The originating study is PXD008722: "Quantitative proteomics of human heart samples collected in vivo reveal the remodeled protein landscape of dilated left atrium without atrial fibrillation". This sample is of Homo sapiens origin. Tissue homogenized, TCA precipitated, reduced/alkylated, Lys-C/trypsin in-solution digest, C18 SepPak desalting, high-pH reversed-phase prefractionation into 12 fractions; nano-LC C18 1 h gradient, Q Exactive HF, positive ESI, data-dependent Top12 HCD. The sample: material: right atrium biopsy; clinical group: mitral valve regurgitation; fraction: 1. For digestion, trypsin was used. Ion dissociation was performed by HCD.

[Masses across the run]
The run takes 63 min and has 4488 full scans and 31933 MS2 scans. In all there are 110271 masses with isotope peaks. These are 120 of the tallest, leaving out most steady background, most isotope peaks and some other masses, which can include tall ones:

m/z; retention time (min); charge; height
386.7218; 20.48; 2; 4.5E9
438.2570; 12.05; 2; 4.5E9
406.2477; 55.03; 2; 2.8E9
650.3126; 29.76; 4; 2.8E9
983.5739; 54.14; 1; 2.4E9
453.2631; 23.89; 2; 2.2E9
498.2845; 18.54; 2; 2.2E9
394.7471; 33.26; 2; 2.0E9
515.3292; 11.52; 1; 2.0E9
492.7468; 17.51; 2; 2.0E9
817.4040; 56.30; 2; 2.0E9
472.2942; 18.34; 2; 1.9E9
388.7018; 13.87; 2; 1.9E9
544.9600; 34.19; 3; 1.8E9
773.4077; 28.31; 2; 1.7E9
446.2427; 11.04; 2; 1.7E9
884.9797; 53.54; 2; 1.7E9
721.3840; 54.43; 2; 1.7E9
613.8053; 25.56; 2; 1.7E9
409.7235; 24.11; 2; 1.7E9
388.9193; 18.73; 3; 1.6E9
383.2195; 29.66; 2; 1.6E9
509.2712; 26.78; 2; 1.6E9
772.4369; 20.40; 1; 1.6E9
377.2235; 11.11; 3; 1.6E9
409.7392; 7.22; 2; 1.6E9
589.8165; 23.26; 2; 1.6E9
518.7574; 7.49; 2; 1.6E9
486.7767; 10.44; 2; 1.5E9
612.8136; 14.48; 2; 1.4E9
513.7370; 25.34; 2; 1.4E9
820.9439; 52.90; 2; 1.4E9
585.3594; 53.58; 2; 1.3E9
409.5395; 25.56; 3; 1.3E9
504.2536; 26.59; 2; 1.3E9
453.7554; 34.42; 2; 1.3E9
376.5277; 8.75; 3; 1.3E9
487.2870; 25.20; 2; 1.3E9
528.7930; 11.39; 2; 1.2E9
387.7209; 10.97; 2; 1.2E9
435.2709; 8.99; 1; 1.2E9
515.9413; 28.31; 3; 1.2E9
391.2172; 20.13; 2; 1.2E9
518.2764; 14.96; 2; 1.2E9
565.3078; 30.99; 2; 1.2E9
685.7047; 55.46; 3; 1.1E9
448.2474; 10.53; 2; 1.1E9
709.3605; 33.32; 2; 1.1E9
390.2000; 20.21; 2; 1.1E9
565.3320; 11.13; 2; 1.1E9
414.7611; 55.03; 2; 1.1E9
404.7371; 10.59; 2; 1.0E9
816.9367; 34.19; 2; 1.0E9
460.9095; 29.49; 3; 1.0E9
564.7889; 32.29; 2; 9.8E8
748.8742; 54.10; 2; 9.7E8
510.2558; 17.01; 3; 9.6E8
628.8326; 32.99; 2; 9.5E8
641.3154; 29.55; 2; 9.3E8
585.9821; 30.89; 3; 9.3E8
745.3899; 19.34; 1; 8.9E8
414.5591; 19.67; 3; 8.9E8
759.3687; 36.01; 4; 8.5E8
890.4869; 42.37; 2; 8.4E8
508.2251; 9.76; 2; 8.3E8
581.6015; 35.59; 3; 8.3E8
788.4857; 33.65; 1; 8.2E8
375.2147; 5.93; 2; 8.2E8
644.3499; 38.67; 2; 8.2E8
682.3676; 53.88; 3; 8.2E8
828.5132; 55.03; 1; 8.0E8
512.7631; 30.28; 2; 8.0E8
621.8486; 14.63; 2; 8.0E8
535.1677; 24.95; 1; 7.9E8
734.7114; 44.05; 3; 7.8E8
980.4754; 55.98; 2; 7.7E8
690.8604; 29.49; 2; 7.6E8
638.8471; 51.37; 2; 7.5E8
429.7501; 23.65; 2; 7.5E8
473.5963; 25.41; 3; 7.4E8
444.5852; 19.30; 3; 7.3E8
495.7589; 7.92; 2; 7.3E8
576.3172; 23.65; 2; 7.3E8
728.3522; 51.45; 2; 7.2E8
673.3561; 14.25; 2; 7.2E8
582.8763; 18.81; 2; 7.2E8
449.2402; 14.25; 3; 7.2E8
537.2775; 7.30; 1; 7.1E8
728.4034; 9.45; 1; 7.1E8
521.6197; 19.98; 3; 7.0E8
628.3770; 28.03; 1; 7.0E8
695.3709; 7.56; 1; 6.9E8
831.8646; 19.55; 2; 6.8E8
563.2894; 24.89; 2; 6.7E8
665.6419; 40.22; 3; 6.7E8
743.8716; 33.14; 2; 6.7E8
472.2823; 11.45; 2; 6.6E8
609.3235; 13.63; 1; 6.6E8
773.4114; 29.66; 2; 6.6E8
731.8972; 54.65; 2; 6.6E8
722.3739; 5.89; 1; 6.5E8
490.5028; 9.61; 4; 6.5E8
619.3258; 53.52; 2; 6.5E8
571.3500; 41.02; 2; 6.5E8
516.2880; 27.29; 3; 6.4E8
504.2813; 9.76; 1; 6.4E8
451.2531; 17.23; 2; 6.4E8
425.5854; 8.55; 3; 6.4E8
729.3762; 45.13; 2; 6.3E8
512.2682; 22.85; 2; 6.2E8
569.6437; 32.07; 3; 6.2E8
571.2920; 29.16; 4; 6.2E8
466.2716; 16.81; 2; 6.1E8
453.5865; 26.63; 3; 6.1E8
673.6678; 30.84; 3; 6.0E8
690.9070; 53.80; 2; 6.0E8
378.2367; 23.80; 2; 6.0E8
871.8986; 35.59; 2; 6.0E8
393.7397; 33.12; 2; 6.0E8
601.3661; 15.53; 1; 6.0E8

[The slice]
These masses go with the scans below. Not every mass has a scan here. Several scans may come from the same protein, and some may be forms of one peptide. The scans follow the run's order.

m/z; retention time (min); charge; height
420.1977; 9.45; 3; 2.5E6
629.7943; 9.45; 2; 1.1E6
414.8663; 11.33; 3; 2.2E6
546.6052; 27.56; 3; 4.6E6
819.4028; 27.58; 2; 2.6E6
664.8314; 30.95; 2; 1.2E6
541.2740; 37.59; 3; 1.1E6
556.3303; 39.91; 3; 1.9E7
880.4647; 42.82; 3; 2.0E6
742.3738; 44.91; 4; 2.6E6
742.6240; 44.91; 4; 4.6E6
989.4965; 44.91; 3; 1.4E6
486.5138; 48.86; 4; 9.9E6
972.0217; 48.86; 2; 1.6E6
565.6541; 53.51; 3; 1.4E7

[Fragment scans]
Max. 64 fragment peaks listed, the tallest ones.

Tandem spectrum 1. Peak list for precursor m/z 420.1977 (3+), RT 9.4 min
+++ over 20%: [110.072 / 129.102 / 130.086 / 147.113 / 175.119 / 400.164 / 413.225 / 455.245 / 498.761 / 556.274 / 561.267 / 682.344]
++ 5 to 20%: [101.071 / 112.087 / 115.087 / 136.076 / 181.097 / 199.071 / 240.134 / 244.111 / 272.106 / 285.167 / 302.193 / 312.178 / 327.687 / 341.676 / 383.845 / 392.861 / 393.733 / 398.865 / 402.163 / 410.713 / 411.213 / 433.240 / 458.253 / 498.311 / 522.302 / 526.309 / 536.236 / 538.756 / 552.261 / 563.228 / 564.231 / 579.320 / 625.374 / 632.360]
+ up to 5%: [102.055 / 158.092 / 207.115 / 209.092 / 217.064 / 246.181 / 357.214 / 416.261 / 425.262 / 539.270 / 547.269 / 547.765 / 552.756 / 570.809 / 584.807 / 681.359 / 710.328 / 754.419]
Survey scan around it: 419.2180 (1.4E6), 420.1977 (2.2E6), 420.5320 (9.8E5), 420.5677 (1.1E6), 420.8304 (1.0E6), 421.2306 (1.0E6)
Peptide: M[+15.9949]DSARPC[+57.0215]LHR
Certainty: secure
Marked peaks: y(1) at 175.119 | y(2) at 312.178 | y(3) at 425.262 | y(5) at 682.344 | y(5)++ at 341.676 | y(7)++ at 455.245 | y(8)++ at 498.761 | y(9)++ at 556.274 | y(1)-NH3 at 158.092 | y(6)-NH3++ at 411.213 | y(9)-H2O++ at 547.269 | y(9)-NH3++ at 547.765 | b(2)-CH4SO at 199.071 | prec-CH4SO+++ at 398.865 | immonium H at 110.072 | immonium R-NH3 at 112.087

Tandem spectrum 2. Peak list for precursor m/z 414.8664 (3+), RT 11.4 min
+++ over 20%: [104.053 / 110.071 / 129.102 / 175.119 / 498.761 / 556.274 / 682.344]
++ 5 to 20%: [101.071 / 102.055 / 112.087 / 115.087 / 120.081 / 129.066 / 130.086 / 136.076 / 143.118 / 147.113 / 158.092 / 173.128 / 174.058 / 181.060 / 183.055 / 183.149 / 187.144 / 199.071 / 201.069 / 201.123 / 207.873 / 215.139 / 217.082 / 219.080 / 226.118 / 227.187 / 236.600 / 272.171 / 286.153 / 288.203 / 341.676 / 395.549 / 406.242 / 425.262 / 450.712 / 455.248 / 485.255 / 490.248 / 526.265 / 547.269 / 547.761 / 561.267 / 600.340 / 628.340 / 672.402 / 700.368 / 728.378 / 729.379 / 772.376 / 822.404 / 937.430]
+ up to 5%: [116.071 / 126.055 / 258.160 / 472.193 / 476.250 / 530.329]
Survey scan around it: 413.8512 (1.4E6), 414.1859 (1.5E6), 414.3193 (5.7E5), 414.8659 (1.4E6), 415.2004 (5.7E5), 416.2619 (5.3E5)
Against scan 1, this peptide measures about 15.99 Da lighter. Recurring here: scan 1's y(1), y(3), y(5), y(5)++, y(7)++, y(8)++ and y(9)++.
Peptide: MDSARPC[+57.0215]LHR
Certainty: secure
Marked peaks: y(1) at 175.119 | y(3) at 425.262 | y(5) at 682.344 | y(5)++ at 341.676 | y(7)++ at 455.248 | y(8)++ at 498.761 | y(9)++ at 556.274 | y(1)-NH3 at 158.092 | y(8)-NH3++ at 490.248 | y(9)-H2O++ at 547.269 | y(9)-NH3++ at 547.761 | a(2) at 219.080 | immonium M at 104.053 | immonium H at 110.071 | immonium R-NH3 at 112.087

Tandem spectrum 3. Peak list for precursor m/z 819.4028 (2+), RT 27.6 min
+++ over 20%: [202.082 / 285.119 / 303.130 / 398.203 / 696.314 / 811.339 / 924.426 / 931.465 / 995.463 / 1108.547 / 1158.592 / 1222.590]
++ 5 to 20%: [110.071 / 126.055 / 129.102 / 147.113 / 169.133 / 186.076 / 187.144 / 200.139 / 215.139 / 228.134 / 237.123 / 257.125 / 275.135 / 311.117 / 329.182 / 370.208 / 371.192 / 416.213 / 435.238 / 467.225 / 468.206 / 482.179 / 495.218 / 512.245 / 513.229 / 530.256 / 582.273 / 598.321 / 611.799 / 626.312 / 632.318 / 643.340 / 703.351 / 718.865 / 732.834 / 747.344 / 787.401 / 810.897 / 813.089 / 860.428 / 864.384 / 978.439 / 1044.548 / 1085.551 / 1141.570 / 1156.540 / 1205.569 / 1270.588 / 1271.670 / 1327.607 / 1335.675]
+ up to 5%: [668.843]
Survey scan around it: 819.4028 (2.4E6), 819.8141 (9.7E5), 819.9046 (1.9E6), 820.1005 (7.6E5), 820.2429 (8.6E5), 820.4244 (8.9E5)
Peptide: SNTLNIALDNM[+15.9949]C[+57.0215]KK
Certainty: secure
Marked peaks: y(1) at 147.113 | y(3) at 435.238 | y(4) at 582.273 | y(5) at 696.314 | y(6) at 811.339 | y(7) at 924.426 | y(8) at 995.463 | y(9) at 1108.547 | y(10) at 1222.590 | y(10)++ at 611.799 | y(11) at 1335.675 | y(12)++ at 718.865 | b(2) at 202.082 | b(3) at 303.130 | b(4) at 416.213 | b(5) at 530.256 | b(6) at 643.340 | y(1)-H2O at 129.102 | y(5)-CH4SO at 632.318 | y(6)-CH4SO at 747.344 | y(7)-CH4SO at 860.428 | y(8)-CH4SO at 931.465 | y(8)-NH3 at 978.439 | y(9)-CH4SO at 1044.548 | y(10)-CH4SO at 1158.592 | y(10)-NH3 at 1205.569 | y(11)-CH4SO at 1271.670 | b(3)-H2O at 285.119 | b(4)-H2O at 398.203 | b(5)-H2O at 512.245 | b(5)-NH3 at 513.229 | b(6)-NH3 at 626.312 | a(3) at 275.135 | prec-CH4SO++ at 787.401 | internal TL-CO at 187.144 | internal LN-CO at 200.139 | internal TL at 215.139 | internal LN at 228.134 | internal NTL at 329.182

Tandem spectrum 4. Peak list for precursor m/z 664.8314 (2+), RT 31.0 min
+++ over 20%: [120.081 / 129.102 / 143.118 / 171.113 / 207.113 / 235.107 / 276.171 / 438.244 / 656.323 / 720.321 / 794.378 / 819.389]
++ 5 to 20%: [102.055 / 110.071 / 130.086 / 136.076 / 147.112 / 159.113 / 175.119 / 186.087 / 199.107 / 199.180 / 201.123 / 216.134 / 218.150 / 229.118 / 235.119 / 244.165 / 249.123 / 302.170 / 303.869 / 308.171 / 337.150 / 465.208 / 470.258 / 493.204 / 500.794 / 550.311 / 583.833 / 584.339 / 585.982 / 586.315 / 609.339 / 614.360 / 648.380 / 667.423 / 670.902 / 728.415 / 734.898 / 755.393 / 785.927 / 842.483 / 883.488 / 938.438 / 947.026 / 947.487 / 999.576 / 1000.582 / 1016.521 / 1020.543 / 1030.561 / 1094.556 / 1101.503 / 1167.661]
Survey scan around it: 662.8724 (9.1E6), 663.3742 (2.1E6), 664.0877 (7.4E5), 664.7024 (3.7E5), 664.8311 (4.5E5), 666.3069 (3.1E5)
Peptide: SFFKVPEM[+15.9949]EAK
Certainty: secure
Marked peaks: y(1) at 147.112 | y(2) at 218.150 | y(6) at 720.321 | y(7) at 819.389 | y(8) at 947.487 | y(9) at 1094.556 | b(2) at 235.107 | b(5) at 609.339 | y(1)-H2O at 129.102 | y(1)-NH3 at 130.086 | y(2)-NH3 at 201.123 | y(7)-CH4SO at 755.393 | y(8)-CH4SO at 883.488 | y(9)-CH4SO at 1030.561 | a(2) at 207.113 | prec-NH3++ at 656.323 | immonium E at 102.055 | immonium F at 120.081

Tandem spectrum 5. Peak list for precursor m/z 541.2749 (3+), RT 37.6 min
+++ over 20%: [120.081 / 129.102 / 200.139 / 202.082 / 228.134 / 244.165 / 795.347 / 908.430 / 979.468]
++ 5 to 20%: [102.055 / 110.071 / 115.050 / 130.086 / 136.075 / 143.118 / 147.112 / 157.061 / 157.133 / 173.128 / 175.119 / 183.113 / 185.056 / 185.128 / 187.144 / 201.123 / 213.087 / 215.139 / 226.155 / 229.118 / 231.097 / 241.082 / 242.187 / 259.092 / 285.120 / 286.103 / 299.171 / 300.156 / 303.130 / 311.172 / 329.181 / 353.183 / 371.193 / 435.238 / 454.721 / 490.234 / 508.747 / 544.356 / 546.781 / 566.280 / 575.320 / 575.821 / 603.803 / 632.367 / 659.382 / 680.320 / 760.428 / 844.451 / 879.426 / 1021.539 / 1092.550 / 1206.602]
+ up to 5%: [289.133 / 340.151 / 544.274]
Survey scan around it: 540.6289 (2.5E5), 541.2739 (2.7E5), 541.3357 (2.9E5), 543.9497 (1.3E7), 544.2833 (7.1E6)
Compared with scan 3, this peptide measures about 15.99 Da lighter. Shared peaks include scan 3's b(2), b(3), y(1) and y(3). Shifted by that mass: scan 3's y(4) to 566.280, y(5) to 680.320, y(6) to 795.347, y(7) to 908.430, y(8) to 979.468.
Peptide: SNTLNIALDNMC[+57.0215]KK
Certainty: secure
Marked peaks: y(1) at 147.112 | y(3) at 435.238 | y(4) at 566.280 | y(5) at 680.320 | y(6) at 795.347 | y(7) at 908.430 | y(7)++ at 454.721 | y(8) at 979.468 | y(8)++ at 490.234 | y(9) at 1092.550 | y(9)++ at 546.781 | y(10) at 1206.602 | y(10)++ at 603.803 | b(2) at 202.082 | b(3) at 303.130 | y(1)-H2O at 129.102 | y(1)-NH3 at 130.086 | b(2)-NH3 at 185.056 | b(3)-H2O at 285.120 | b(3)-NH3 at 286.103 | internal NIA at 299.171 | internal ALD at 300.156 | internal NTL-H2O at 311.172 | internal NTL at 329.181

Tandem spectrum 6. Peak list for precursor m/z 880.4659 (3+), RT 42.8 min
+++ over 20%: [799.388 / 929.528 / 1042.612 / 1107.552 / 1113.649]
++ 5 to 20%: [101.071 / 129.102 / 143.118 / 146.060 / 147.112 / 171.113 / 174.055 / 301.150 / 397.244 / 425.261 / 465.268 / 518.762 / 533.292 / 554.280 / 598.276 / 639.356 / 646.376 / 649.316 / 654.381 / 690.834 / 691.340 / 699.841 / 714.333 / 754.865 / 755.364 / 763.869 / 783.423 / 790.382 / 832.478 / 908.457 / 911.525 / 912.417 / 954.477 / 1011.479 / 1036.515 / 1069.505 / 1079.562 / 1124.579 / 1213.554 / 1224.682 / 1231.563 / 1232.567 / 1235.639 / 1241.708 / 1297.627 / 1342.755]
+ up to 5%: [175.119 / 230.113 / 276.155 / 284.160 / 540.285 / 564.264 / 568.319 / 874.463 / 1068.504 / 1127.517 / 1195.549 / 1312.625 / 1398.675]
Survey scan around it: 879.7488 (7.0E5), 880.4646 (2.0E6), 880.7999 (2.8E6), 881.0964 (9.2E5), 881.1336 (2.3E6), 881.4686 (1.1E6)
Peptide: AVGPSRAPGDQAW[+3.9949]TQALPSVIKEEK
Certainty: probable
Marked peaks: y(1) at 147.112 | y(2) at 276.155 | y(4) at 533.292 | y(5) at 646.376 | y(7) at 832.478 | y(8) at 929.528 | y(8)++ at 465.268 | y(9) at 1042.612 | y(10) at 1113.649 | y(11) at 1241.708 | y(12) at 1342.755 | b(2) at 171.113 | b(6) at 568.319 | b(7) at 639.356 | b(10) at 908.457 | b(11) at 1036.515 | b(11)++ at 518.762 | b(12) at 1107.552 | b(12)++ at 554.280 | b(13) at 1297.627 | b(13)++ at 649.316 | b(14) at 1398.675 | b(14)++ at 699.841 | b(15)++ at 763.869 | b(16)++ at 799.388 | y(1)-H2O at 129.102 | y(8)-H2O at 911.525 | y(11)-NH3 at 1224.682 | b(14)-H2O++ at 690.834 | b(15)-H2O++ at 754.865 | b(16)-H2O++ at 790.382 | a(2) at 143.118 | a(12) at 1079.562 | prec-H2O+++ at 874.463 | internal TQ at 230.113 | internal PSV at 284.160 | internal TQA at 301.150 | internal LPSV at 397.244 | internal PSVIKE at 654.381 | immonium Q at 101.071 | b(14)-H2O++ isotope at 691.340 | b(15)-H2O++ isotope at 755.364

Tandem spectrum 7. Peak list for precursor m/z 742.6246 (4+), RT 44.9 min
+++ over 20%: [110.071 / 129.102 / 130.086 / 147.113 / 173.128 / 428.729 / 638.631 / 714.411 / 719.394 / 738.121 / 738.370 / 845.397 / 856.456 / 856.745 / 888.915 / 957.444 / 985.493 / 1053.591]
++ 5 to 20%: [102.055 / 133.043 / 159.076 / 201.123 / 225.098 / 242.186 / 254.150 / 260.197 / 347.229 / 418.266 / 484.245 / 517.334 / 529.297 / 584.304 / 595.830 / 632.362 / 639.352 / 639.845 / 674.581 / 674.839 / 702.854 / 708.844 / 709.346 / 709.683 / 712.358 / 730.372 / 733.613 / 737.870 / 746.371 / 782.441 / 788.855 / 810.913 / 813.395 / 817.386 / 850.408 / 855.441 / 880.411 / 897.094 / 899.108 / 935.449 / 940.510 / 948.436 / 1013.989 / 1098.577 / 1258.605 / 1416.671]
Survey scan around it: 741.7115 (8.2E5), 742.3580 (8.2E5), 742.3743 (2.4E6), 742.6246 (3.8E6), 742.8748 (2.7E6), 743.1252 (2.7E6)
Peptide: ASLKENSPLLHSIC[+57.0215]SAC[+57.0215]LEHSDVASLK with an M+1 precursor
Certainty: secure
Marked peaks: y(1) at 147.113 | y(2) at 260.197 | y(3) at 347.229 | y(4) at 418.266 | y(5) at 517.334 | y(6) at 632.362 | y(7) at 719.394 | y(8) at 856.456 | y(8)++ at 428.729 | y(9) at 985.493 | y(10) at 1098.577 | y(11) at 1258.605 | y(13) at 1416.671 | y(13)++ at 708.844 | y(14)++ at 788.855 | y(15)++ at 845.397 | y(16)++ at 888.915 | y(17)++ at 957.444 | y(17)+++ at 638.631 | y(18)++ at 1013.989 | y(20)+++ at 746.371 | y(22)+++ at 813.395 | y(24)+++ at 899.108 | y(24)++++ at 674.581 | y(25)++++ at 702.854 | b(2) at 159.076 | b(5) at 529.297 | b(7) at 730.372 | b(9) at 940.510 | b(10) at 1053.591 | b(11)++ at 595.830 | b(12)++ at 639.352 | b(22)+++ at 817.386 | b(23)+++ at 850.408 | y(1)-H2O at 129.102 | y(1)-NH3 at 130.086 | y(2)-H2O at 242.186 | y(4)-NH3++ at 201.123 | y(9)-H2O++ at 484.245 | y(16)-NH3++ at 880.411 | y(17)-H2O++ at 948.436 | b(3)-H2O at 254.150 | b(7)-H2O at 712.358 | b(15)-NH3++ at 810.913 | prec-H2O++++ at 737.870 | prec-NH3++++ at 738.121 | internal HS at 225.098 | immonium E at 102.055 | immonium H at 110.071 | immonium C(cam) at 133.043 | y(24)++++ isotope at 674.839 | y(13)++ isotope at 709.346 | prec-NH3++++ isotope at 738.370

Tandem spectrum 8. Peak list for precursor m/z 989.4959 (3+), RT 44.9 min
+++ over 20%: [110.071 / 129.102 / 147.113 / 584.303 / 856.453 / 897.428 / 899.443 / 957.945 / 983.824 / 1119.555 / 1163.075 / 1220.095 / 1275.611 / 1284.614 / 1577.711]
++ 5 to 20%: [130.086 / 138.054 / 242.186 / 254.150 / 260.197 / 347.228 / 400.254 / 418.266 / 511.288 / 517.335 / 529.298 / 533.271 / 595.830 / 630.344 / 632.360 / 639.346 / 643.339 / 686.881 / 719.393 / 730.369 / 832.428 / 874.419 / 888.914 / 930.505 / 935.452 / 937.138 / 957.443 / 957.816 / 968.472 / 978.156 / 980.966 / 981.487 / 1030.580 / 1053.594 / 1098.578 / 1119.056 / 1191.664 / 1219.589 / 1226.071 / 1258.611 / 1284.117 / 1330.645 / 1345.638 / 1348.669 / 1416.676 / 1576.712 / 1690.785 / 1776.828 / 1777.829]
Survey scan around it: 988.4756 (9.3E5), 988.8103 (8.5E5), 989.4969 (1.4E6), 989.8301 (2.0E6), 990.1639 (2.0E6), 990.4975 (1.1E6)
Peptide: ASLKENSPLLHSIC[+57.0215]SAC[+57.0215]LEHSDVASLK
Certainty: secure
Marked peaks: y(1) at 147.113 | y(2) at 260.197 | y(3) at 347.228 | y(4) at 418.266 | y(5) at 517.335 | y(6) at 632.360 | y(7) at 719.393 | y(8) at 856.453 | y(10) at 1098.578 | y(11) at 1258.611 | y(13) at 1416.676 | y(14) at 1576.712 | y(16) at 1776.828 | y(16)++ at 888.914 | y(17)++ at 957.443 | y(20)++ at 1119.056 | y(22)++ at 1219.589 | y(23)++ at 1284.117 | b(4) at 400.254 | b(5) at 529.298 | b(6) at 643.339 | b(7) at 730.369 | b(10) at 1053.594 | b(11)++ at 595.830 | b(12)++ at 639.346 | y(1)-H2O at 129.102 | y(1)-NH3 at 130.086 | y(2)-H2O at 242.186 | y(9)-NH3 at 968.472 | y(23)-NH3++ at 1275.611 | b(3)-H2O at 254.150 | b(5)-H2O at 511.288 | b(12)-H2O++ at 630.344 | b(13)-H2O++ at 686.881 | b(25)-NH3++ at 1345.638 | prec-NH3+++ at 983.824 | immonium H at 110.071 | y(17)++ isotope at 957.945 | y(20)++ isotope at 1119.555 | y(22)++ isotope at 1220.095 | y(14) isotope at 1577.711 | y(16) isotope at 1777.829

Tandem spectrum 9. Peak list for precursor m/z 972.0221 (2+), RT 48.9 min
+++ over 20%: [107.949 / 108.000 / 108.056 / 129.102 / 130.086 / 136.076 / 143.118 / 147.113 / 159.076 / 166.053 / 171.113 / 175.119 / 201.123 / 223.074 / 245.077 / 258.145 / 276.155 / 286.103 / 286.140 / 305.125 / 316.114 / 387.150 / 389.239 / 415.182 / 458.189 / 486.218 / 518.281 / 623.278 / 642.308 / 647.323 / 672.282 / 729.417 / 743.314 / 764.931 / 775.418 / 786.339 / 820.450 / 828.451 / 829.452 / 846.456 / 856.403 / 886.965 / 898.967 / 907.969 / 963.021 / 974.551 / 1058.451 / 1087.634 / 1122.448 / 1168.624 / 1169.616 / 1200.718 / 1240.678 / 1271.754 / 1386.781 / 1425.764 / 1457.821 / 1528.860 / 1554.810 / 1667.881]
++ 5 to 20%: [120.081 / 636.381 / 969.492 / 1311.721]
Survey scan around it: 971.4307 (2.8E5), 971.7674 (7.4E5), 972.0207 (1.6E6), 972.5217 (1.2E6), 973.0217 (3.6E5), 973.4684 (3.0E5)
Peptide: AVDEAADALLKAKEELEK
Certainty: secure
Marked peaks: y(1) at 147.113 | y(2) at 276.155 | y(3) at 389.239 | y(4) at 518.281 | y(5) at 647.323 | y(6) at 775.418 | y(7) at 846.456 | y(8) at 974.551 | y(9) at 1087.634 | y(10) at 1200.718 | y(11) at 1271.754 | y(11)++ at 636.381 | y(12) at 1386.781 | y(13) at 1457.821 | y(13)++ at 729.417 | y(14) at 1528.860 | y(14)++ at 764.931 | y(15)++ at 829.452 | y(16)++ at 886.965 | b(2) at 171.113 | b(3) at 286.140 | b(4) at 415.182 | b(5) at 486.218 | b(7) at 672.282 | b(8) at 743.314 | b(9) at 856.403 | b(10) at 969.492 | b(12) at 1168.624 | b(14) at 1425.764 | b(15) at 1554.810 | b(16) at 1667.881 | b(17)++ at 898.967 | y(1)-H2O at 129.102 | y(1)-NH3 at 130.086 | y(7)-H2O at 828.451 | y(15)-H2O++ at 820.450 | a(2) at 143.118 | a(3) at 258.145 | prec-H2O++ at 963.021 | internal DE at 245.077 | internal DEA at 316.114 | internal DEAA at 387.150

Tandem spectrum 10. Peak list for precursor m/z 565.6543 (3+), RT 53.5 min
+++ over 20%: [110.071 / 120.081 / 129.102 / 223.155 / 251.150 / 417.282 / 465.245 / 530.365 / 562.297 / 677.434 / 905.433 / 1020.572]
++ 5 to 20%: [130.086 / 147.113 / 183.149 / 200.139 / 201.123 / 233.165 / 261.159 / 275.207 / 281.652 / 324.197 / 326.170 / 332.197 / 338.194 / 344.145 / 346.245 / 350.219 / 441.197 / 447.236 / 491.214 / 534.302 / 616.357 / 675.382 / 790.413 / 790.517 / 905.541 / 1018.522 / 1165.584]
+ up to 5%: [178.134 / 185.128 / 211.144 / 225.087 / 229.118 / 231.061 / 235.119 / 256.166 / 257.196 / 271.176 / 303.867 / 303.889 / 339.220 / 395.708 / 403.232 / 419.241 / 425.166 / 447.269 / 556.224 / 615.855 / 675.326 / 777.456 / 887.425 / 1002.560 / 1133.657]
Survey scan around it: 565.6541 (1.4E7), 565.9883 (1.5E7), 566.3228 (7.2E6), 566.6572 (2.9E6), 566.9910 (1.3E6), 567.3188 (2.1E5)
Peptide: HLVDPIDDLFLAAKK
Certainty: secure
Marked peaks: y(1) at 147.113 | y(2) at 275.207 | y(3) at 346.245 | y(4) at 417.282 | y(5) at 530.365 | y(6) at 677.434 | y(6)++ at 339.220 | y(7) at 790.517 | y(8) at 905.541 | y(9) at 1020.572 | y(10) at 1133.657 | y(11)++ at 615.855 | b(2) at 251.150 | b(3) at 350.219 | b(4) at 465.245 | b(5) at 562.297 | b(5)++ at 281.652 | b(6) at 675.382 | b(6)++ at 338.194 | b(7) at 790.413 | b(7)++ at 395.708 | b(8) at 905.433 | b(9) at 1018.522 | b(10) at 1165.584 | y(1)-H2O at 129.102 | y(1)-NH3 at 130.086 | y(2)-H2O at 257.196 | y(9)-H2O at 1002.560 | b(4)-H2O at 447.236 | b(8)-H2O at 887.425 | a(2) at 223.155 | a(5) at 534.302 | internal PI-CO at 183.149 | internal LA at 185.128 | internal AK at 200.139 | internal ID-CO at 201.123 | internal PI at 211.144 | internal ID at 229.118 | internal DD at 231.061 | internal LF-CO at 233.165 | internal LAA at 256.166 | internal LF at 261.159 | internal AAK at 271.176 | internal DPI at 326.170 | internal FLA at 332.197 | internal IDD at 344.145 | internal FLAA at 403.232 | internal DPID at 441.197 | internal DDLF at 491.214 | immonium H at 110.071 | immonium F at 120.081 | y(11)++ isotope at 616.357

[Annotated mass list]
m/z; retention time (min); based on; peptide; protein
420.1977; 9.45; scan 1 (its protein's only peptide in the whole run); M[+15.9949]DSARPC[+57.0215]LHR; TSC1 (rests on one peptide)
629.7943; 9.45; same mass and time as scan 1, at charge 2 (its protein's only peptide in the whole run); M[+15.9949]DSARPC[+57.0215]LHR; TSC1 (rests on one peptide)
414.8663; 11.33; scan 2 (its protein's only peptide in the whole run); MDSARPC[+57.0215]LHR; TSC1 (rests on one peptide)
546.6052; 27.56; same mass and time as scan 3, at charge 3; SNTLNIALDNM[+15.9949]C[+57.0215]KK; CTNNA3
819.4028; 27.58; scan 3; SNTLNIALDNM[+15.9949]C[+57.0215]KK; CTNNA3
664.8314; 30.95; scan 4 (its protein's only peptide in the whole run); SFFKVPEM[+15.9949]EAK; TEX2 (rests on one peptide)
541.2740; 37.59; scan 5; SNTLNIALDNMC[+57.0215]KK; CTNNA3
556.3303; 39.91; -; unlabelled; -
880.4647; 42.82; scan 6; AVGPSRAPGDQAW[+3.9949]TQALPSVIKEEK; DGLUCY
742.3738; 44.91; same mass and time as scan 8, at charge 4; ASLKENSPLLHSIC[+57.0215]SAC[+57.0215]LEHSDVASLK; CTNNA3
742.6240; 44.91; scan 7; ASLKENSPLLHSIC[+57.0215]SAC[+57.0215]LEHSDVASLK with an M+1 precursor; CTNNA3
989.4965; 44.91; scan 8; ASLKENSPLLHSIC[+57.0215]SAC[+57.0215]LEHSDVASLK; CTNNA3
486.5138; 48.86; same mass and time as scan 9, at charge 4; AVDEAADALLKAKEELEK; IMMT
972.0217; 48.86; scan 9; AVDEAADALLKAKEELEK; IMMT
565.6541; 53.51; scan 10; HLVDPIDDLFLAAKK; DGLUCY

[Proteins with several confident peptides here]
- Scans 3, 5, 7 and 8: 2 peptides of Catenin alpha-3 (CTNNA3, Q9UI47). These scans cover residues 209-235 and 356-369 of its 895 residues.
- Scans 6 and 10: 2 peptides of D-glutamate cyclase, mitochondrial (DGLUCY, Q7Z3D6). These scans cover residues 455-469 and 546-570 of its 616 residues.